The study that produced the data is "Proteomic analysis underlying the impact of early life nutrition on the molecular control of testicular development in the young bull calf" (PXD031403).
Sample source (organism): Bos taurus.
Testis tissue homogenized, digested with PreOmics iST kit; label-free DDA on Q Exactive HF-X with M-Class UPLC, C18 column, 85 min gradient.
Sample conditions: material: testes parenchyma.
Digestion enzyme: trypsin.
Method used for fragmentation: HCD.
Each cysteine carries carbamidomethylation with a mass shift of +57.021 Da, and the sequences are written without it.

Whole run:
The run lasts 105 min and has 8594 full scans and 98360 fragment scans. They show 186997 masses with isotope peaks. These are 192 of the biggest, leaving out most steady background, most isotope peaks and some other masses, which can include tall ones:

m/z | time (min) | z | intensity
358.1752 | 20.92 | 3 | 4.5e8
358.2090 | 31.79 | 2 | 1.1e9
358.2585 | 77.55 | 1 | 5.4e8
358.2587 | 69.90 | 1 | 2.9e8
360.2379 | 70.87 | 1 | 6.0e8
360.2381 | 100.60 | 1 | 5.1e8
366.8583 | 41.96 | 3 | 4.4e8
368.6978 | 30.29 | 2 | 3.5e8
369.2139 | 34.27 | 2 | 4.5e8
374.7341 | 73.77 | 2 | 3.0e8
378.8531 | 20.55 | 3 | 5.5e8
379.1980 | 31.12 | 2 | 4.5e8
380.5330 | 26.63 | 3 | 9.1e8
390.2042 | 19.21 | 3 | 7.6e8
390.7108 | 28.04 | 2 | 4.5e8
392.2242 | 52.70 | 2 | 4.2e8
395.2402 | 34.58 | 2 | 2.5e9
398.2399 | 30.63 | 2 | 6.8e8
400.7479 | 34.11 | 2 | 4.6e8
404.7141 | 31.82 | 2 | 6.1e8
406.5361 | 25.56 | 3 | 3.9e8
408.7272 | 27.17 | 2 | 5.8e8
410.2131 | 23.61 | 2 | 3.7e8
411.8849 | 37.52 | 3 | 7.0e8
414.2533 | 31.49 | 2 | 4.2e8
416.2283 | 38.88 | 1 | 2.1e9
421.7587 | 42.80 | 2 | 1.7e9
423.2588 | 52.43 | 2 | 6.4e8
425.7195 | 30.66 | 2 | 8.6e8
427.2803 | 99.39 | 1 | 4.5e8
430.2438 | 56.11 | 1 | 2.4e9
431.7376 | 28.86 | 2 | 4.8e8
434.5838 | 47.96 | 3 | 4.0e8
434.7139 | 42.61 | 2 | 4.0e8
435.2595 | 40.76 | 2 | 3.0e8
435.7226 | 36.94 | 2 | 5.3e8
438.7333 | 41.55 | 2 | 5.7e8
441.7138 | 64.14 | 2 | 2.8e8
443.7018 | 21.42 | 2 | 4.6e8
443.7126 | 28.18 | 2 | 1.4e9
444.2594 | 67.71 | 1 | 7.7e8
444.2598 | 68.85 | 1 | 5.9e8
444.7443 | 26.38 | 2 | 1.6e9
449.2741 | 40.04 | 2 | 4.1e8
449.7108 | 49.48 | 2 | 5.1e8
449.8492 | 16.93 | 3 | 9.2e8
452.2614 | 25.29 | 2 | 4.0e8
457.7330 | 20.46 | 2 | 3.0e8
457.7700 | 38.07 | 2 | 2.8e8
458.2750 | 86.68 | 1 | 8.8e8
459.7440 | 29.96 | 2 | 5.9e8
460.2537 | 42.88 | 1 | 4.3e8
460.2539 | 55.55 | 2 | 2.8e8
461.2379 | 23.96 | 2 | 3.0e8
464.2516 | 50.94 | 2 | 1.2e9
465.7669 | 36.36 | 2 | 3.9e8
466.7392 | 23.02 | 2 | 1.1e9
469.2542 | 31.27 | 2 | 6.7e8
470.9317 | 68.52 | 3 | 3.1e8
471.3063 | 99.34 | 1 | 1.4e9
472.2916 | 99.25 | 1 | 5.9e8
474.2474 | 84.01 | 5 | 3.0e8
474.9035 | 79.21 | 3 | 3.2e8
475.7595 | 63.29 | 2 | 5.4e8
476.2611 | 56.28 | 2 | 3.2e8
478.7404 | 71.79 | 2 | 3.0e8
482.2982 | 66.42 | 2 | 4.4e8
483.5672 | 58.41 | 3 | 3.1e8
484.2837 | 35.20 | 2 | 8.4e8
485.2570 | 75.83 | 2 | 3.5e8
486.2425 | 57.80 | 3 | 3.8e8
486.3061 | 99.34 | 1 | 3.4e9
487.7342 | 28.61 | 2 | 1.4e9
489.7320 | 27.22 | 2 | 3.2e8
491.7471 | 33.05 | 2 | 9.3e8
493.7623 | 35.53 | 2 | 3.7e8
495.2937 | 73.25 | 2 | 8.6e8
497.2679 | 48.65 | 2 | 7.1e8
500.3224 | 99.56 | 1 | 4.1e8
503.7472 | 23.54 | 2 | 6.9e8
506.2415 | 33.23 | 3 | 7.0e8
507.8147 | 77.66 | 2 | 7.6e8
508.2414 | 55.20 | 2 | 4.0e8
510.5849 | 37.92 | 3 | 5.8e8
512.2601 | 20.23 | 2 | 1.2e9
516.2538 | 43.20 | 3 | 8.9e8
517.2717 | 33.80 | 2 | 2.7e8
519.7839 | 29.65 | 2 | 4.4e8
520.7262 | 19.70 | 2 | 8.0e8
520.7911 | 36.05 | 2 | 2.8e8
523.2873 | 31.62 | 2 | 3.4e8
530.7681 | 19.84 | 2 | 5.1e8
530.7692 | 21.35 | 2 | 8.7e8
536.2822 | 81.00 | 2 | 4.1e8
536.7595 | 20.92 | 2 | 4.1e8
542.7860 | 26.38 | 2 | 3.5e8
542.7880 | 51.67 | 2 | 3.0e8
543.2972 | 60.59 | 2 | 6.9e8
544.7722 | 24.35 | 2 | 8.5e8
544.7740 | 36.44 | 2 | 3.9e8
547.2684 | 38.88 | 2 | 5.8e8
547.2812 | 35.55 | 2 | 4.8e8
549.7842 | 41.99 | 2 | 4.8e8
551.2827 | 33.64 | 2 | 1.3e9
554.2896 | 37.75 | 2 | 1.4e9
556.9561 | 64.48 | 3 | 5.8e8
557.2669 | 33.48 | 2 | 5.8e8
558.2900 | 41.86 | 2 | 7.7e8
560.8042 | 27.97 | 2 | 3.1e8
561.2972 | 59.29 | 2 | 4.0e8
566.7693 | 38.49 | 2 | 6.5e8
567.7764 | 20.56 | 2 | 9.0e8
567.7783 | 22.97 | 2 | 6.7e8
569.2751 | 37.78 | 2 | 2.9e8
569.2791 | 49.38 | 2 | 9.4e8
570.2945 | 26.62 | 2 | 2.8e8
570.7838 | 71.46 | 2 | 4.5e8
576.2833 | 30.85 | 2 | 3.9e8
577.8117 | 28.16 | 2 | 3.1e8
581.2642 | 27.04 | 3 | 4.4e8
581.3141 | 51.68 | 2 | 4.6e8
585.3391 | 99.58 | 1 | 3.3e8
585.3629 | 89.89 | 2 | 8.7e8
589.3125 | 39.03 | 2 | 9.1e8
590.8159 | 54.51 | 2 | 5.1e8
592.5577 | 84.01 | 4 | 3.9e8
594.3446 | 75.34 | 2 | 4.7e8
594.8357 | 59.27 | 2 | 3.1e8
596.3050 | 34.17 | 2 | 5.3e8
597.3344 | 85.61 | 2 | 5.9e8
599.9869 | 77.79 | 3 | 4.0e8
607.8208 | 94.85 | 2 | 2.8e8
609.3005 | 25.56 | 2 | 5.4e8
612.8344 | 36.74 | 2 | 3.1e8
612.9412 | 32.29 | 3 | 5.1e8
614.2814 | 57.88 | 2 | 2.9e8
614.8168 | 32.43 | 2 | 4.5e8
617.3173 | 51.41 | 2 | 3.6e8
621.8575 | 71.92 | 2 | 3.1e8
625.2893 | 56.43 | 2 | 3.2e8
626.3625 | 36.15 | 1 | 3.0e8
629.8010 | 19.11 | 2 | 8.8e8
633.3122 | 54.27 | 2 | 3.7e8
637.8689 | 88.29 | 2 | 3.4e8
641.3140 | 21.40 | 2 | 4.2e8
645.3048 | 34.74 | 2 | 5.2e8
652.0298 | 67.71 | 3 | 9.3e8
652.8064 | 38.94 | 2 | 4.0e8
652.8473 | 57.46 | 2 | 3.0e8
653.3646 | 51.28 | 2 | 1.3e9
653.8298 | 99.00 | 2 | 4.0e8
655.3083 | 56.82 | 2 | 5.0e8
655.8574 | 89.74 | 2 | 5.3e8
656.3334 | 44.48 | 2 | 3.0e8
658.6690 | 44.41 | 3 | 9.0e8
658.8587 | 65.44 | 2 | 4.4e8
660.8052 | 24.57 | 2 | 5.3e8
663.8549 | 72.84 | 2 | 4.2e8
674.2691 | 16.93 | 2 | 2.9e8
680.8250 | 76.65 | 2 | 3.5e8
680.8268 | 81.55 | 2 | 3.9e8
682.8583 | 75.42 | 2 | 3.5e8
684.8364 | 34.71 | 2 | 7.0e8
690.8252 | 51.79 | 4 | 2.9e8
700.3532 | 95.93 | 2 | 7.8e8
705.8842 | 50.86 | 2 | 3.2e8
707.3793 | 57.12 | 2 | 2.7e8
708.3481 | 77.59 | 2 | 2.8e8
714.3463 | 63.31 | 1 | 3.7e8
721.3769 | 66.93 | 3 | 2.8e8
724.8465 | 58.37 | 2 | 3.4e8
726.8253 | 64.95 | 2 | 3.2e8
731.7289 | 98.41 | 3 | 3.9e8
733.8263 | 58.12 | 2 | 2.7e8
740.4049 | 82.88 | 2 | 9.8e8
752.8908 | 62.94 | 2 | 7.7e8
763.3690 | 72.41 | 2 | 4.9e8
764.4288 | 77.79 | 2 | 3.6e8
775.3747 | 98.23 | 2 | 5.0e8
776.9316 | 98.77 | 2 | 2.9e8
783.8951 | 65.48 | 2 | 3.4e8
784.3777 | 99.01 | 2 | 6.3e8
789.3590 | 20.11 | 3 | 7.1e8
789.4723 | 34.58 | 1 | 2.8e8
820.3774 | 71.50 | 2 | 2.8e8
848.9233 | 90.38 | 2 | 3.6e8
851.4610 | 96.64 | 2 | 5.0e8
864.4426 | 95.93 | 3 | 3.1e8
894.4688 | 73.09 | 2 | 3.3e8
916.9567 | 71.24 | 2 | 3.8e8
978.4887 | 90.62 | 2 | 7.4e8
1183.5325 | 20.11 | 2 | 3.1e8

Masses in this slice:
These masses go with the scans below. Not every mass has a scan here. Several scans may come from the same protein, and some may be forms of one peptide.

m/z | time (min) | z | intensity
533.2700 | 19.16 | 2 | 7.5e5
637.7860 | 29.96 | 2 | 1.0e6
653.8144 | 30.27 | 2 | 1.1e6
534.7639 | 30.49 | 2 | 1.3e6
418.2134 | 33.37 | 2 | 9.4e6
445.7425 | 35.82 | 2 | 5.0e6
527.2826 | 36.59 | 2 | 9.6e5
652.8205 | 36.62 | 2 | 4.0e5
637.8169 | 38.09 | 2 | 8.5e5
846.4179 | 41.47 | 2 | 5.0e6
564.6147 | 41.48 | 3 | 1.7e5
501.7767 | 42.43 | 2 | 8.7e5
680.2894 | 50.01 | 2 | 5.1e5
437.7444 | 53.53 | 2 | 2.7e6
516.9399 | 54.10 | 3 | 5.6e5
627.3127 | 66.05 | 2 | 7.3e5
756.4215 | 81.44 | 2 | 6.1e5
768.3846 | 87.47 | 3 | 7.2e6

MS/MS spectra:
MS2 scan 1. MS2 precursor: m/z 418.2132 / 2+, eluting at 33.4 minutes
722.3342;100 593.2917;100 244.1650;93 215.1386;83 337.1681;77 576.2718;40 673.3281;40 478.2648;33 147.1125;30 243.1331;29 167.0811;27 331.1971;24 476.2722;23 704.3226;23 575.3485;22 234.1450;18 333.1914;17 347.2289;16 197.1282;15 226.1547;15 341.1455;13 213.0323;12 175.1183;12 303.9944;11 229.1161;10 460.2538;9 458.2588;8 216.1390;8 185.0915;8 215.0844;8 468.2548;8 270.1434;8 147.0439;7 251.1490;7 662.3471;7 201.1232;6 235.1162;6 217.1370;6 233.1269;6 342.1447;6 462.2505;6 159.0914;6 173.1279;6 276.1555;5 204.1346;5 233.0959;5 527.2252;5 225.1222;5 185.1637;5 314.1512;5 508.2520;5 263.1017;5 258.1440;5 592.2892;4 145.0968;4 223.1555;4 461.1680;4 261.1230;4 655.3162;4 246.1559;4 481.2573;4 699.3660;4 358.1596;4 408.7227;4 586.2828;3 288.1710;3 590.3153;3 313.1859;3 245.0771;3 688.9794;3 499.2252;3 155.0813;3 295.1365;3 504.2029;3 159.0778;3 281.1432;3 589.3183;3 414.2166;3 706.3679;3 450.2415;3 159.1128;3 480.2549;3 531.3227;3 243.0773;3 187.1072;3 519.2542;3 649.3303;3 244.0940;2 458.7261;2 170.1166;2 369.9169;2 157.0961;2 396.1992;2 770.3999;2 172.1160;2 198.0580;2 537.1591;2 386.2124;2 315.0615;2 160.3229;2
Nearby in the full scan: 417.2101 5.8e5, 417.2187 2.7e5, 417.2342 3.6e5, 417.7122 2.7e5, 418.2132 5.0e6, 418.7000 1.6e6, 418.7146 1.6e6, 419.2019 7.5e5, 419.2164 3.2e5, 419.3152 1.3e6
Possible sequences:
  LEDFSPK | 99%
Ion assignments: {"147.1125": "y1", "244.1650": "y2", "331.1971": "y3", "478.2648": "y4", "593.2917": "y5", "722.3342": "y6", "243.1331": "b2", "358.1596": "b3", "226.1547": "y2-H2O", "313.1859": "y3-H2O", "460.2538": "y4-H2O", "704.3226": "y6-H2O", "225.1222": "b2-H2O", "215.1386": "a2", "157.0961": "internal SP-CO", "167.0811": "internal SP-H2O", "185.0915": "internal SP", "245.0771": "internal ED", "263.1017": "internal DF"}

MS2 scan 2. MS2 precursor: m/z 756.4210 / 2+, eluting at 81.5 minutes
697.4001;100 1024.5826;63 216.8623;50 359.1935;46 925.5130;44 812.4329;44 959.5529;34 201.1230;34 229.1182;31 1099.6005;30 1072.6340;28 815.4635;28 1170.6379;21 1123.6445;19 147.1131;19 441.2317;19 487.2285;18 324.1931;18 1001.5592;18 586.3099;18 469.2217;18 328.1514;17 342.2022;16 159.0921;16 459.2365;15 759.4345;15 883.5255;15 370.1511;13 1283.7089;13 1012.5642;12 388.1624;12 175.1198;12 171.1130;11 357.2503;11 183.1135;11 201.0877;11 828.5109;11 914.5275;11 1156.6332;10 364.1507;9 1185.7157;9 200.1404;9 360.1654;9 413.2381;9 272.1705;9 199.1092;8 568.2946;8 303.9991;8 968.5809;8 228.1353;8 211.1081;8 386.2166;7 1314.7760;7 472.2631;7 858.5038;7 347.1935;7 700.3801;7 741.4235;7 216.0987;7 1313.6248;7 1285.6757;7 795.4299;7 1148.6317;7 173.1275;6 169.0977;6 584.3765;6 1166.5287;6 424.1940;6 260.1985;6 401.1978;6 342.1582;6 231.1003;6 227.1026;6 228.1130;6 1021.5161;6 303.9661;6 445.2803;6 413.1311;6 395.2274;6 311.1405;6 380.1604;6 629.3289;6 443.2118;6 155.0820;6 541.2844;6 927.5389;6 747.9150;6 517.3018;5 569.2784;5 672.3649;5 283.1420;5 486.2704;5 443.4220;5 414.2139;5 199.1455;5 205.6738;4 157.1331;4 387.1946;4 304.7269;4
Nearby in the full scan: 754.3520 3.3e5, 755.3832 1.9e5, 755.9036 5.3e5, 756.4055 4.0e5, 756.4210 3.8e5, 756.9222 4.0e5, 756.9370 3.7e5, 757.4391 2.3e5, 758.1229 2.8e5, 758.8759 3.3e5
Possible sequences:
  EVLASEAILNIPDK | 99%
Ion assignments: {"147.1131": "y1", "359.1935": "y3", "883.5255": "y8", "1012.5642": "y9", "1099.6005": "y10", "1170.6379": "y11", "1283.7089": "y12", "229.1182": "b2", "342.2022": "b3", "413.2381": "b4", "211.1081": "b2-H2O", "324.1931": "b3-H2O", "395.2274": "b4-H2O", "795.4299": "b8-H2O", "201.1230": "a2", "747.9150": "prec-NH3 2+"}
Probably mixed in: GGSWVVIDPTINPR, charge 2, m/z 755.91; its peaks: y1 175.1198, y2 272.1705, y3 386.2166, b4 388.1624, b5 487.2285, y6 697.4001, y8 925.5130, y9 1024.5826, y10 1123.6445

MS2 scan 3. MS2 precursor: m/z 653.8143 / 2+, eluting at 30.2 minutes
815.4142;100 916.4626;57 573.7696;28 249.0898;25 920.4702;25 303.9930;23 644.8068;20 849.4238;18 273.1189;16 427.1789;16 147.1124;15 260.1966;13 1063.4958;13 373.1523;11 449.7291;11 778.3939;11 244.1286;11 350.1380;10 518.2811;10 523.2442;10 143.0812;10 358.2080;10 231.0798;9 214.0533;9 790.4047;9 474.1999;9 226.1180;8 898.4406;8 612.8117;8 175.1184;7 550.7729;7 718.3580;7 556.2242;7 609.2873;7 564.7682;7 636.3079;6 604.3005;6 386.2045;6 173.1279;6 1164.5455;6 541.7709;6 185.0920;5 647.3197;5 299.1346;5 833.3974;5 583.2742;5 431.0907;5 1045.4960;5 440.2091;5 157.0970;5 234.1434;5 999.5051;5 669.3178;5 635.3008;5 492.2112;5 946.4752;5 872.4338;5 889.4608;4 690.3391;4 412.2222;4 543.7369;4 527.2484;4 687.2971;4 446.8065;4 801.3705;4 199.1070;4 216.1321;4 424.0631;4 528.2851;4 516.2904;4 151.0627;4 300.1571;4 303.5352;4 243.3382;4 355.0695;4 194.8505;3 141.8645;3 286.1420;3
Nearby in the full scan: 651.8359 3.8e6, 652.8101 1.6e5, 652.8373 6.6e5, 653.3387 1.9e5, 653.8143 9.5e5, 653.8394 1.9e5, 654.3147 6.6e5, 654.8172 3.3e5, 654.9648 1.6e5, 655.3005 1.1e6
Possible sequences:
  AATM[Oxidation]TPAEEELK | 99%
Ion assignments: {"147.1124": "y1", "260.1966": "y2", "518.2811": "y4", "647.3197": "y5", "718.3580": "y6", "815.4142": "y7", "916.4626": "y8", "1063.4958": "y9", "1164.5455": "y10", "143.0812": "b2", "244.1286": "b3", "492.2112": "b5", "449.7291": "y8-H2O 2+", "523.2442": "y9-H2O 2+", "573.7696": "y10-H2O 2+", "609.2873": "y11-H2O 2+", "226.1180": "b3-H2O", "373.1523": "b4-H2O", "474.1999": "b5-H2O", "216.1321": "a3", "644.8068": "prec-H2O 2+", "199.1070": "internal TP", "231.0798": "internal TM[Oxidation]-H2O", "249.0898": "internal TM[Oxidation]", "350.1380": "internal TM[Oxidation]T", "427.1789": "internal PAEE", "556.2242": "internal PAEEE"}

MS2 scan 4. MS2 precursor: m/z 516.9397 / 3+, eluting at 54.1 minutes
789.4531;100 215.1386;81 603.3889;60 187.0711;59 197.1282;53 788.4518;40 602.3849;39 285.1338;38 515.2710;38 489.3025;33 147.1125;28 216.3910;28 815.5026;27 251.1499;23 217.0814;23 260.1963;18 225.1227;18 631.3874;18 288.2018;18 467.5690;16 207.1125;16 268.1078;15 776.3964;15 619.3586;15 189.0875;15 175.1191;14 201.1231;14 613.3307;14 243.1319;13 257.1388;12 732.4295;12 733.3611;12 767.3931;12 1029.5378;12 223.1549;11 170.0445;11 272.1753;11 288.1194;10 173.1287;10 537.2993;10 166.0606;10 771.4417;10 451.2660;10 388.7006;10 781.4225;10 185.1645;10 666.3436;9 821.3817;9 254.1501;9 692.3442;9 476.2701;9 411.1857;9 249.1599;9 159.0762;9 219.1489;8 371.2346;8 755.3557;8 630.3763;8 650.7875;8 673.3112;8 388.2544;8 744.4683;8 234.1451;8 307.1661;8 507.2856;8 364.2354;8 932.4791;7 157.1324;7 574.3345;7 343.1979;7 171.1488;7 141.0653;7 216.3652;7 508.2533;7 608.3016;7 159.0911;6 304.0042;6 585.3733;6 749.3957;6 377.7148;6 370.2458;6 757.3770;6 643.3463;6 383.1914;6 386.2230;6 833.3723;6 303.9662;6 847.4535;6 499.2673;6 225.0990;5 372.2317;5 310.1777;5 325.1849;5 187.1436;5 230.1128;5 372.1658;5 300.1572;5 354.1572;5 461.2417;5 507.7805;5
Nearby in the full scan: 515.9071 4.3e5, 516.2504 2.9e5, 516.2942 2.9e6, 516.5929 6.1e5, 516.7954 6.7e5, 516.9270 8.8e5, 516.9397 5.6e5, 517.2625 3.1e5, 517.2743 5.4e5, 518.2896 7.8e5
Possible sequences:
  LHISPAYTEVQYK | 90%
Ion assignments: {"147.1125": "y1", "310.1777": "y2", "537.2993": "y4", "666.3436": "y5", "767.3931": "y6", "251.1499": "b2", "364.2354": "b3", "451.2660": "b4", "619.3586": "b6", "223.1549": "a2"}

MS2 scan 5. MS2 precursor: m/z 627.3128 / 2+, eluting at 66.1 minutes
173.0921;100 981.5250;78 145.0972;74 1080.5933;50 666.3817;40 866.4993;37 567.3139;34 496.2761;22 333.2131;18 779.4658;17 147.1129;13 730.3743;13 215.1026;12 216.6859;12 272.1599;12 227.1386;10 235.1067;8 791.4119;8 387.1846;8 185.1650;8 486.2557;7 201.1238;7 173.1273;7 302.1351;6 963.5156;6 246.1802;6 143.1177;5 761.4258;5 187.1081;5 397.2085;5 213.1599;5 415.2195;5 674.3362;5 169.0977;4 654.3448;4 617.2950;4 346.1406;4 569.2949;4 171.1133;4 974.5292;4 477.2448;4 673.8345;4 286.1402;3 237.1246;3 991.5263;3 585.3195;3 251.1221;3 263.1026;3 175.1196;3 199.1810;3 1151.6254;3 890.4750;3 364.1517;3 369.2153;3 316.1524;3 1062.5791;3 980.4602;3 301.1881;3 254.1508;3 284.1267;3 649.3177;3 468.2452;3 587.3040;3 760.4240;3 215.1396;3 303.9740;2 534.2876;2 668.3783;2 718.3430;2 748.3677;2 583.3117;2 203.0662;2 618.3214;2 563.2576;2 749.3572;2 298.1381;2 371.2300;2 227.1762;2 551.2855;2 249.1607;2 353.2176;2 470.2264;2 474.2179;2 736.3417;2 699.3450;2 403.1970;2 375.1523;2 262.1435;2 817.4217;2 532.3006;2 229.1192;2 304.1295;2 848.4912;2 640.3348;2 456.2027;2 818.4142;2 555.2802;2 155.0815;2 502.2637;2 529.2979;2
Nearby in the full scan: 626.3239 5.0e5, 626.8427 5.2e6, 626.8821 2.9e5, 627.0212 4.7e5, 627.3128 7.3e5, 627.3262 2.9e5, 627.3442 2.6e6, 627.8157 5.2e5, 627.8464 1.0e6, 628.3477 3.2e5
Possible sequences:
  DFTVNTVAGAMK | 90%
Ion assignments: {"147.1129": "y1", "477.2448": "y5", "791.4119": "y8", "890.4750": "y9", "991.5263": "y10", "263.1026": "b2", "364.1517": "b3", "346.1406": "b3-H2O", "235.1067": "a2"}
Probably mixed in: TAVDSLVAYSVK, charge 2, m/z 626.84; its peaks: b2 173.0921, y2 246.1802, b3 272.1599, y3 333.2131, b4 387.1846, b5 474.2179, y4 496.2761, y5 567.3139, b6 587.3040, y6 666.3817, y7 779.4658, y8 866.4993, y9 981.5250, y10 1080.5933, y11 1151.6254

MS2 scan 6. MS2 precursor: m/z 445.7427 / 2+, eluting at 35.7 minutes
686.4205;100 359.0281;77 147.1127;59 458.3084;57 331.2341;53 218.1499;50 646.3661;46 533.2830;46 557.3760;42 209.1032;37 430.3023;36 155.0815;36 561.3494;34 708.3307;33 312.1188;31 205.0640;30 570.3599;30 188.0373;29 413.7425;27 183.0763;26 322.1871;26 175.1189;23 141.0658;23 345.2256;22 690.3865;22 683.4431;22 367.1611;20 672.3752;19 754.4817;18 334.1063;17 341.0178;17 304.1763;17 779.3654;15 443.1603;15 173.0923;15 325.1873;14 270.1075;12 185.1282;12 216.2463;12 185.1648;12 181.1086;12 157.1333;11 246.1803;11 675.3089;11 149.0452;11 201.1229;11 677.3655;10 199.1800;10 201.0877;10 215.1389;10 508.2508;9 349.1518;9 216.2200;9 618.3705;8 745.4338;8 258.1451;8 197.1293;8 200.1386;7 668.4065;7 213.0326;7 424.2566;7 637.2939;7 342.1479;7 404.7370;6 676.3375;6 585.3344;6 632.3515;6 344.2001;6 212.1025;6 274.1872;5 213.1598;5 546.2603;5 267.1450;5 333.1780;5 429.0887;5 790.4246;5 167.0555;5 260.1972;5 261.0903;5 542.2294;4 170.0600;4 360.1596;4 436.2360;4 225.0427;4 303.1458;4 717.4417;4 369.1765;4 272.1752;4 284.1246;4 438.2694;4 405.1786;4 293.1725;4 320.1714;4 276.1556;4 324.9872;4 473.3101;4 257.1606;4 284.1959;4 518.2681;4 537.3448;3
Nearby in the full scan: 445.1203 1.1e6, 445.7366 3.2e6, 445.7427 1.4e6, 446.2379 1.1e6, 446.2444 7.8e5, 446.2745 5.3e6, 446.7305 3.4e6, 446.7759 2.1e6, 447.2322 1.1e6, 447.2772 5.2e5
Possible sequences:
  GM[Oxidation]EVLAVR | 99%
Ion assignments: {"175.1189": "y1", "274.1872": "y2", "345.2256": "y3", "458.3084": "y4", "557.3760": "y5", "686.4205": "y6", "205.0640": "b2", "334.1063": "b3", "546.2603": "b5", "257.1606": "y2-NH3", "668.4065": "y6-H2O", "141.0658": "b2-CH4SO", "270.1075": "b3-CH4SO", "369.1765": "b4-CH4SO", "518.2681": "a5", "413.7425": "prec-CH4SO 2+"}
Probably mixed in: HAIPNLVK, charge 2, m/z 446.27; its peaks: y1 147.1127, b2 209.1032, y2 246.1803, b3 322.1871, y4 473.3101, b5 533.2830, y5 570.3599, b6 646.3661, y6 683.4431, b7 745.4338, y7 754.4817

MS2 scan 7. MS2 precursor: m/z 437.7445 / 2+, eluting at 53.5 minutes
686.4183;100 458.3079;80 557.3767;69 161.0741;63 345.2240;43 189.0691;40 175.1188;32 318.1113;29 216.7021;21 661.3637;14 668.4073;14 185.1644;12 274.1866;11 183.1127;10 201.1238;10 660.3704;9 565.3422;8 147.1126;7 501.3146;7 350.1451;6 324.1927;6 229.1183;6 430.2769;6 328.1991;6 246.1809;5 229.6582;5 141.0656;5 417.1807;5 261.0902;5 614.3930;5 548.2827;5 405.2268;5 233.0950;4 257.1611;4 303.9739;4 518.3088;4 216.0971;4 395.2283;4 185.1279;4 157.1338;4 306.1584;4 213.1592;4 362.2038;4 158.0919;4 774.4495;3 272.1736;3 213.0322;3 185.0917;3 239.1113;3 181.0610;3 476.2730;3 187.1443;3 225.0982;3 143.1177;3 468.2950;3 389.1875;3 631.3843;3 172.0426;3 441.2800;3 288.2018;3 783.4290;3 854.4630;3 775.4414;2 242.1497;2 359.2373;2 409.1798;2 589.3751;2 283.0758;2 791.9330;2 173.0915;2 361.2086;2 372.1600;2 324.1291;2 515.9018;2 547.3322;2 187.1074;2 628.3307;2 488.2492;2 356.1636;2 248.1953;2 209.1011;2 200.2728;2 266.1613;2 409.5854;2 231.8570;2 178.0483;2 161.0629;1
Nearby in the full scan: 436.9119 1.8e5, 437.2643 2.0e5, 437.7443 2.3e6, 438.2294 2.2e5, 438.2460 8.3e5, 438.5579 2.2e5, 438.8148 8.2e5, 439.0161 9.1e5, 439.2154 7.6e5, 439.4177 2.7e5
Against scan 6, the neutral mass is about 16.00 Da lighter. Recurring here: that scan's y1, y2, y3, y4, y5 and y6. Moved by the same mass: that scan's b2 to 189.0691, b3 to 318.1113.
Possible sequences:
  GMEVLAVR | 99%
Ion assignments: {"175.1188": "y1", "274.1866": "y2", "345.2240": "y3", "458.3079": "y4", "229.6582": "y4 2+", "557.3767": "y5", "686.4183": "y6", "189.0691": "b2", "318.1113": "b3", "417.1807": "b4", "158.0919": "y1-NH3", "257.1611": "y2-NH3", "328.1991": "y3-NH3", "441.2800": "y4-NH3", "668.4073": "y6-H2O", "161.0741": "a2", "389.1875": "a4", "157.1338": "internal LA-CO", "185.1279": "internal LA", "185.1644": "internal VL-CO", "201.1238": "internal EV-CO", "213.1592": "internal VL", "229.1183": "internal EV", "233.0950": "internal ME-CO", "261.0902": "internal ME"}

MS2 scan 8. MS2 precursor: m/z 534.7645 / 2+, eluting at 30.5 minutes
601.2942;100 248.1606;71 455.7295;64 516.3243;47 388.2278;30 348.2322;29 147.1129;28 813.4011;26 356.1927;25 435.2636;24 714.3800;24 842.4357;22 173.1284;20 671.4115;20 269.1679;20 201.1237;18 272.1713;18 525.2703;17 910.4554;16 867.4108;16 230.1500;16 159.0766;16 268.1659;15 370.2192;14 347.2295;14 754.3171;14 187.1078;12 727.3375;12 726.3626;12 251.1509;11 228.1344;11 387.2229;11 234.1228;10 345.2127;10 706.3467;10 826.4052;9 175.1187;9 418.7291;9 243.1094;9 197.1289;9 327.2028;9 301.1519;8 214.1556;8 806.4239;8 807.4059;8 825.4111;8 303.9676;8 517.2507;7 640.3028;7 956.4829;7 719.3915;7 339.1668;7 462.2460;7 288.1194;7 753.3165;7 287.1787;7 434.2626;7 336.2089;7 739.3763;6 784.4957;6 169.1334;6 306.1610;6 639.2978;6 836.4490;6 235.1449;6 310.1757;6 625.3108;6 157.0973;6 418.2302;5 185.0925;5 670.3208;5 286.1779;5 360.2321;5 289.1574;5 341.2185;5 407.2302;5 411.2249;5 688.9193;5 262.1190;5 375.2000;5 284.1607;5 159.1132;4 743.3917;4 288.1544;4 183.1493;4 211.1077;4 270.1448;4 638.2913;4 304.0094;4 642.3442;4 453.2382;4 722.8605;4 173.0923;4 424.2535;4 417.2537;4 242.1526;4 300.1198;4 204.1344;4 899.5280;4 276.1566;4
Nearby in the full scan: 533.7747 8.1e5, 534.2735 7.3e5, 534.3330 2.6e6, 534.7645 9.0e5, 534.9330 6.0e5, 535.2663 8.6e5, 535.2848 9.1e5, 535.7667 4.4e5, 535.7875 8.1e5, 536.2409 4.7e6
Possible sequences:
  SAPSDSLTYK | 99%
Ion assignments: {"147.1129": "y1", "310.1757": "y2", "411.2249": "y3", "726.3626": "y6", "813.4011": "y7", "910.4554": "y8", "455.7295": "y8 2+", "159.0766": "b2", "228.1344": "a3"}
Probably mixed in: INQLPEAER, charge 2, m/z 535.29; its peaks: y1 175.1187, b3 356.1927, y3 375.2000, y5 601.2942, y6 714.3800, y7 842.4357, y8 956.4829

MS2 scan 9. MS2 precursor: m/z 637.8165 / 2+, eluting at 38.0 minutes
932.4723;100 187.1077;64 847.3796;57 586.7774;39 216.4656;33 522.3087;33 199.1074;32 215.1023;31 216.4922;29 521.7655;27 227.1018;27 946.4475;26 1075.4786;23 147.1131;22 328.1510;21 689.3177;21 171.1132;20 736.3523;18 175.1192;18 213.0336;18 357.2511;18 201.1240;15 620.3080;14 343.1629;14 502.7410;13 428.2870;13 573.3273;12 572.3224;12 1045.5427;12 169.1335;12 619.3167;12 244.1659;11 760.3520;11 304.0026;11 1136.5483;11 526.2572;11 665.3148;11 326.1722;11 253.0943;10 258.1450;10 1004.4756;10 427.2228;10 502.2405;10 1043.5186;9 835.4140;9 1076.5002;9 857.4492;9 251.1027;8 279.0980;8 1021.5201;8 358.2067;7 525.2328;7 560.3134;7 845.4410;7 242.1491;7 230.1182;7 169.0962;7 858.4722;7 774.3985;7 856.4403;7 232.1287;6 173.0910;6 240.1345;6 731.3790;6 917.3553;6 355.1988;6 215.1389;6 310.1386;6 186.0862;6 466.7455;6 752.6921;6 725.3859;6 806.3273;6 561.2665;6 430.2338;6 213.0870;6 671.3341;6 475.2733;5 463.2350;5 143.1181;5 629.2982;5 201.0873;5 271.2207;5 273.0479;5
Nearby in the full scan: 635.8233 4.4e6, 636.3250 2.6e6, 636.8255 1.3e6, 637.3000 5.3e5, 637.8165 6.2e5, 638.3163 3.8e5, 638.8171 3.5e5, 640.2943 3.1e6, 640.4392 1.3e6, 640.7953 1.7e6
Possible sequences:
  DVQPVAYEEPK | 99%
Ion assignments: {"147.1131": "y1", "244.1659": "y2", "665.3148": "y5", "736.3523": "y6", "835.4140": "y7", "932.4723": "y8", "466.7455": "y8 2+", "215.1023": "b2", "343.1629": "b3", "355.1988": "y3-H2O", "521.7655": "y9-H2O 2+", "187.1077": "a2", "629.2982": "prec-NH3 2+", "689.3177": "internal PVAYEE"}

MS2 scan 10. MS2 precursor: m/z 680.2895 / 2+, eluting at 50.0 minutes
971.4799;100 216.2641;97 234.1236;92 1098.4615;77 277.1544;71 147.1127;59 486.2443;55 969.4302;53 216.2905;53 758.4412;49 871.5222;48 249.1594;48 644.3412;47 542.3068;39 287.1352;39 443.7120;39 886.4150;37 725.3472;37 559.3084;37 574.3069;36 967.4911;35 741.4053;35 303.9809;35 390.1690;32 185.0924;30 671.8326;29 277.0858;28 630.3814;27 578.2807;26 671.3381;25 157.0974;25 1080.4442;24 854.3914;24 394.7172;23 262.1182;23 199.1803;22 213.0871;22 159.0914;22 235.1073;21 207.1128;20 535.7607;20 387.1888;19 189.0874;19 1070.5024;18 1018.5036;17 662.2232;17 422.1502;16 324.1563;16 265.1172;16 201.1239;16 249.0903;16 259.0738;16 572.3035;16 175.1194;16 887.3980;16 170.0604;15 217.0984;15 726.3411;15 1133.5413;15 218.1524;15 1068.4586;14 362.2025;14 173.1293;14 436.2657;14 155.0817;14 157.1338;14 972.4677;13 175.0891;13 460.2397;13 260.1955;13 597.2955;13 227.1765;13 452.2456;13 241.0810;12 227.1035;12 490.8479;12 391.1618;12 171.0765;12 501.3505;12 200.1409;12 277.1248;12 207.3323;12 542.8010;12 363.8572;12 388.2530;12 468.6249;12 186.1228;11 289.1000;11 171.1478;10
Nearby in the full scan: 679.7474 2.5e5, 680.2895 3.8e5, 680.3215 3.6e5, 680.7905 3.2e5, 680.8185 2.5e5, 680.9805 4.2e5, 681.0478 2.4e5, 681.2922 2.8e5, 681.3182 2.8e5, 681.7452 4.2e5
Possible sequences:
  NFEDEFGTASDK | 99%
Ion assignments: {"147.1127": "y1", "578.2807": "y6", "725.3472": "y7", "854.3914": "y8", "1098.4615": "y10", "262.1182": "b2", "391.1618": "b3", "234.1236": "a2"}

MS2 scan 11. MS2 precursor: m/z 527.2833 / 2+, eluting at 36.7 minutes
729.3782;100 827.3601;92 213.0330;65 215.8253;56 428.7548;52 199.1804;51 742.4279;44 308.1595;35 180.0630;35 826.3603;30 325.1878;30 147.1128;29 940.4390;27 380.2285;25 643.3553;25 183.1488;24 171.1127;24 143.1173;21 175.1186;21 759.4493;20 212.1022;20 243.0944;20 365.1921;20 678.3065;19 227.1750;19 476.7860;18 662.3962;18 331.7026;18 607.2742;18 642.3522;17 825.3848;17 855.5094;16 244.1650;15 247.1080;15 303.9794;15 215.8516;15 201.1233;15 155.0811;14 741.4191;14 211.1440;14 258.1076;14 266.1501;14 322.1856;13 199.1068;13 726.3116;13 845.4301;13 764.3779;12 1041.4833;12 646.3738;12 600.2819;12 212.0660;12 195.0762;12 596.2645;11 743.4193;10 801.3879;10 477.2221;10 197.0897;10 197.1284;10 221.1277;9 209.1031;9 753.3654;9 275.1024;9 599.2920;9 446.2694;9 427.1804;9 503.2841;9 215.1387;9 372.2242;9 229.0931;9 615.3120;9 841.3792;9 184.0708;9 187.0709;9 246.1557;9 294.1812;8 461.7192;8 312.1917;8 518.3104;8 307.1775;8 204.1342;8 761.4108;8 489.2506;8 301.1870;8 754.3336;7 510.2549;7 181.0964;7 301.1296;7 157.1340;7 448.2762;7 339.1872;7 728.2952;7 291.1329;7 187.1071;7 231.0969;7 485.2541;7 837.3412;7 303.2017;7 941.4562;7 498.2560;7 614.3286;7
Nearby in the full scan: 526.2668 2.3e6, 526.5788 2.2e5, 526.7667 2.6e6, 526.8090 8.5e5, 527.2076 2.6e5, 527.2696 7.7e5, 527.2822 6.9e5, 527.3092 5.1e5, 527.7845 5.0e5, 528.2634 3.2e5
Possible sequences:
  NPLPEAEVGK | 99%
Ion assignments: {"147.1128": "y1", "204.1342": "y2", "303.2017": "y3", "503.2841": "y5", "729.3782": "y7", "365.1921": "y7 2+", "212.1022": "b2", "325.1878": "b3", "187.1071": "y2-NH3", "195.0762": "b2-NH3", "307.1775": "b3-H2O", "308.1595": "b3-NH3"}

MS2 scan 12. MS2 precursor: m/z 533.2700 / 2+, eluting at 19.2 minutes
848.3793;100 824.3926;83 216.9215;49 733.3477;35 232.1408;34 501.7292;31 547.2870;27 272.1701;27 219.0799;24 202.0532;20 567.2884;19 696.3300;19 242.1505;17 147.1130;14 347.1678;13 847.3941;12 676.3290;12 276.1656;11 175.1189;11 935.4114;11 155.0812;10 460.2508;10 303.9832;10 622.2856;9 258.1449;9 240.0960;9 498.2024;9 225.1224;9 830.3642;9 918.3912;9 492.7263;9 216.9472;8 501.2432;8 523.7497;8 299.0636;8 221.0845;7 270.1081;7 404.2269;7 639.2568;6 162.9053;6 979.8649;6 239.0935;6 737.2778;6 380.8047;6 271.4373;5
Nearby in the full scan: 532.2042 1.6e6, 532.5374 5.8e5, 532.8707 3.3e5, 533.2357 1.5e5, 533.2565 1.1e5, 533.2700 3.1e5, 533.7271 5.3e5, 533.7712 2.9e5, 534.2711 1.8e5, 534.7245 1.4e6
Possible sequences:
  LQQEYQTR | 99%
Ion assignments: {"175.1189": "y1", "276.1656": "y2", "404.2269": "y3", "567.2884": "y4", "696.3300": "y5", "824.3926": "y6", "242.1505": "b2", "935.4114": "y7-NH3", "225.1224": "b2-NH3"}

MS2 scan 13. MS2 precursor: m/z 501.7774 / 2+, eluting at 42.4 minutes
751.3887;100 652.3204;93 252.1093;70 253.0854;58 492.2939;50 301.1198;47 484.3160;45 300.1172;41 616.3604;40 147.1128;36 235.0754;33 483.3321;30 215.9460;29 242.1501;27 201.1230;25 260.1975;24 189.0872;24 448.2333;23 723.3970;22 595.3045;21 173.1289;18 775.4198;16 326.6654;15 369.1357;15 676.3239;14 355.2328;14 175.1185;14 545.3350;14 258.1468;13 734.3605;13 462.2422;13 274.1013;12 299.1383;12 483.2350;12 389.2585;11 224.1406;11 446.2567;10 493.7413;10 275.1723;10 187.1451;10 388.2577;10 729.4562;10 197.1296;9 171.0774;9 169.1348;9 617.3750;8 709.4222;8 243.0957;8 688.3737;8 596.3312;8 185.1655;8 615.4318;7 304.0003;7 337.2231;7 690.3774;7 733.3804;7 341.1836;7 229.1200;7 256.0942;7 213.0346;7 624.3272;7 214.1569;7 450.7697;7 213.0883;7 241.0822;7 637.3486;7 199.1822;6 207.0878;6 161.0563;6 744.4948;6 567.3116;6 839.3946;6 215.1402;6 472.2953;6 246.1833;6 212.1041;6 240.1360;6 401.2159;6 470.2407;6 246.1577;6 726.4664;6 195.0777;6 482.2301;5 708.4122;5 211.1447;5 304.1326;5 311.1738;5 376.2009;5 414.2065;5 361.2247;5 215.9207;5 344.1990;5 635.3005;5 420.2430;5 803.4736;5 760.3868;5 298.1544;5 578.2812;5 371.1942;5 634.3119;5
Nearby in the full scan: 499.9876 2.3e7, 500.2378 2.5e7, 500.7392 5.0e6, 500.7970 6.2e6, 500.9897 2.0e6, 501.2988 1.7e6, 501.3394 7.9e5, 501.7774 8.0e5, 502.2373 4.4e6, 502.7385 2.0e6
Possible sequences:
  GDTLAVAEVK | 85%
  TGDILQDLK | 5%
More than one sequence is compatible with the scan.
Ion assignments, taking the likeliest candidate: {"147.1128": "y1", "246.1833": "y2", "446.2567": "y4", "545.3350": "y5", "616.3604": "y6", "729.4562": "y7", "274.1013": "b3", "256.0942": "b3-H2O"}

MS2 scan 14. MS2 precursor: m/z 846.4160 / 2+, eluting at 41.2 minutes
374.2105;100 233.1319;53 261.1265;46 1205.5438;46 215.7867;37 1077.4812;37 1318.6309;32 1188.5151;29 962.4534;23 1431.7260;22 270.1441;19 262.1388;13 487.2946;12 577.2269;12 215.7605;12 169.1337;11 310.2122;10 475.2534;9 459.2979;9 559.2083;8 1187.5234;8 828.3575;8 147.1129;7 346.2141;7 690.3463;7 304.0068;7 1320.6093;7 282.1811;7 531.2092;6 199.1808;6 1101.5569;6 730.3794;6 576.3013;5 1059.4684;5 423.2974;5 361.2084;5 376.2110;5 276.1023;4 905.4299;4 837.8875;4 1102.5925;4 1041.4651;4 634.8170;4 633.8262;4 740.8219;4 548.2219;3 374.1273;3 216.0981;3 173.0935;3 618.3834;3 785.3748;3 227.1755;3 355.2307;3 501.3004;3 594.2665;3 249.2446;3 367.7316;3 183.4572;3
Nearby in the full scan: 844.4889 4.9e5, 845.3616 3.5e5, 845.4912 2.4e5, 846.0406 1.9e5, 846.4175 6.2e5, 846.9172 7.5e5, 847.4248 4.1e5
Possible sequences:
  M[Oxidation]ILIQDGSQNTNVDK | 99%
Ion assignments: {"147.1129": "y1", "262.1388": "y2", "361.2084": "y3", "475.2534": "y4", "576.3013": "y5", "690.3463": "y6", "905.4299": "y8", "962.4534": "y9", "1077.4812": "y10", "1205.5438": "y11", "1318.6309": "y12", "1431.7260": "y13", "261.1265": "b2", "374.2105": "b3", "487.2946": "b4", "730.3794": "b6", "1059.4684": "y10-H2O", "1187.5234": "y11-H2O", "1188.5151": "y11-NH3", "594.2665": "y11-H2O 2+", "310.2122": "b3-CH4SO", "423.2974": "b4-CH4SO", "233.1319": "a2", "346.2141": "a3", "459.2979": "a4", "199.1808": "internal IL-CO", "216.0981": "internal SQ", "227.1755": "internal IL"}

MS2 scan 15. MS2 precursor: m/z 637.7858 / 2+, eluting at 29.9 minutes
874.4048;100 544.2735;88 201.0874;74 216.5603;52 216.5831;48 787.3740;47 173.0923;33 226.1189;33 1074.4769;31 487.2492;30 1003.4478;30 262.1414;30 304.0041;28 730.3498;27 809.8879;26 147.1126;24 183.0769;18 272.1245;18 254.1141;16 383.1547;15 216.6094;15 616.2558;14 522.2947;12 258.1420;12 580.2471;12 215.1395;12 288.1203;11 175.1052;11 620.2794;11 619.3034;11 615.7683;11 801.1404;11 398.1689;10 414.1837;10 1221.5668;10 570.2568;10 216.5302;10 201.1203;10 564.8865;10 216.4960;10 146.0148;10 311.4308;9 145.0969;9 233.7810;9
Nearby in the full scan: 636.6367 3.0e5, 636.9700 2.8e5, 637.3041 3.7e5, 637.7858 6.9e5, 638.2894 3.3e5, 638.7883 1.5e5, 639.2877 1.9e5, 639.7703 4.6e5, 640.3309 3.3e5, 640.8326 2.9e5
Possible sequences:
  EAAESGWGPQDK | 99%
Ion assignments: {"147.1126": "y1", "262.1414": "y2", "487.2492": "y4", "544.2735": "y5", "730.3498": "y6", "787.3740": "y7", "874.4048": "y8", "1003.4478": "y9", "1074.4769": "y10", "201.0874": "b2", "272.1245": "b3", "183.0769": "b2-H2O", "254.1141": "b3-H2O", "383.1547": "b4-H2O", "173.0923": "a2", "226.1189": "internal PQ", "288.1203": "internal AES", "398.1689": "internal GPQD"}

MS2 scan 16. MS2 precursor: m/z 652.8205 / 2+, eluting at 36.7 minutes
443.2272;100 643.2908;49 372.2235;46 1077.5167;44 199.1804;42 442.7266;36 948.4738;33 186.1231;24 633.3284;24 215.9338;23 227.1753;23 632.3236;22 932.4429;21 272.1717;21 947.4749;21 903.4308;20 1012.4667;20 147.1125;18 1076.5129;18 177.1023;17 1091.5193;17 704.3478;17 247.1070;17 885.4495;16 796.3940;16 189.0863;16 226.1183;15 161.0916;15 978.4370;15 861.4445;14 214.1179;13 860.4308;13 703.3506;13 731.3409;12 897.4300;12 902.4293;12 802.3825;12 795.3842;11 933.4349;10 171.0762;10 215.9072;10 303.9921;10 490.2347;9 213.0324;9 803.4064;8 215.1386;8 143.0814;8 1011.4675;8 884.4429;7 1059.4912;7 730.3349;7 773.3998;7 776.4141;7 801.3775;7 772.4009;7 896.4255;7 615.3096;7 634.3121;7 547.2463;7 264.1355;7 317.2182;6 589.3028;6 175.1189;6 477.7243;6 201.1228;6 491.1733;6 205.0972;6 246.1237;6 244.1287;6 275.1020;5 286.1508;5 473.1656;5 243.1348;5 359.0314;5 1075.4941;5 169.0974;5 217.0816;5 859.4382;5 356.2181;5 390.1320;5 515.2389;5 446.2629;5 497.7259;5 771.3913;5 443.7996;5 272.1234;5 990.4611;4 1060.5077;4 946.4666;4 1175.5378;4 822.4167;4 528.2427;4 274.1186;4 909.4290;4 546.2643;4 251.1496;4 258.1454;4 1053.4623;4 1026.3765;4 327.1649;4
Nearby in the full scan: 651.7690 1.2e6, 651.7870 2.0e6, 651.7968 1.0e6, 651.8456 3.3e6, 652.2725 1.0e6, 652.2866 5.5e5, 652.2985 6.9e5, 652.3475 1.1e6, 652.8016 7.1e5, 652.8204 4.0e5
Possible sequences:
  NVLGSSEEDNIK | 90%
Ion assignments: {"147.1125": "y1", "978.4370": "y9", "1091.5193": "y10", "546.2643": "y10 2+", "214.1179": "b2", "186.1231": "a2"}

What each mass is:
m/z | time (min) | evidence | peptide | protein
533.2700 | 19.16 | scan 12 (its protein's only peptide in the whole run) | LQQEYQTR | MIF4GD (rests on one peptide)
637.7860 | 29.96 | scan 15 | EAAESGWGPQDK | ZNF579
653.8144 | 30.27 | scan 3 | AATM[Oxidation]TPAEEELK | RAB3GAP1
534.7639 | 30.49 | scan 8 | SAPSDSLTYK | RAB3GAP1
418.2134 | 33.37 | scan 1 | LEDFSPK | LRG1
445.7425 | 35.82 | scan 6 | GM[Oxidation]EVLAVR | SIL1
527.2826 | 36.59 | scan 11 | NPLPEAEVGK | SFSWAP
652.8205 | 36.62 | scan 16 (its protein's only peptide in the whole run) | NVLGSSEEDNIK | HAUS6 (rests on one peptide)
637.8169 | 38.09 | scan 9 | DVQPVAYEEPK | SMAD5
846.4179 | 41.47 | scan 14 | M[Oxidation]ILIQDGSQNTNVDK | KHSRP
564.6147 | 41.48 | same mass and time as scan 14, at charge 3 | M[Oxidation]ILIQDGSQNTNVDK | KHSRP
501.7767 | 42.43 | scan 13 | GDTLAVAEVK | TOP3B
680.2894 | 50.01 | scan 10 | NFEDEFGTASDK | CRNKL1
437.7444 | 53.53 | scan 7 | GMEVLAVR | SIL1
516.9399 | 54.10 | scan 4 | LHISPAYTEVQYK | TBC1D8B
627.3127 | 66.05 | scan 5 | DFTVNTVAGAMK | ARHGAP35
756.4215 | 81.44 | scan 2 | EVLASEAILNIPDK | CWF19L1
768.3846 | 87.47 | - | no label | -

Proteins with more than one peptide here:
- Scans 3 and 8: 2 peptides of Rab3 GTPase-activating protein catalytic subunit (RAB3GAP1, A0A3Q1MFP2). These scans cover residues 450-459 and 912-923 of its 989 residues.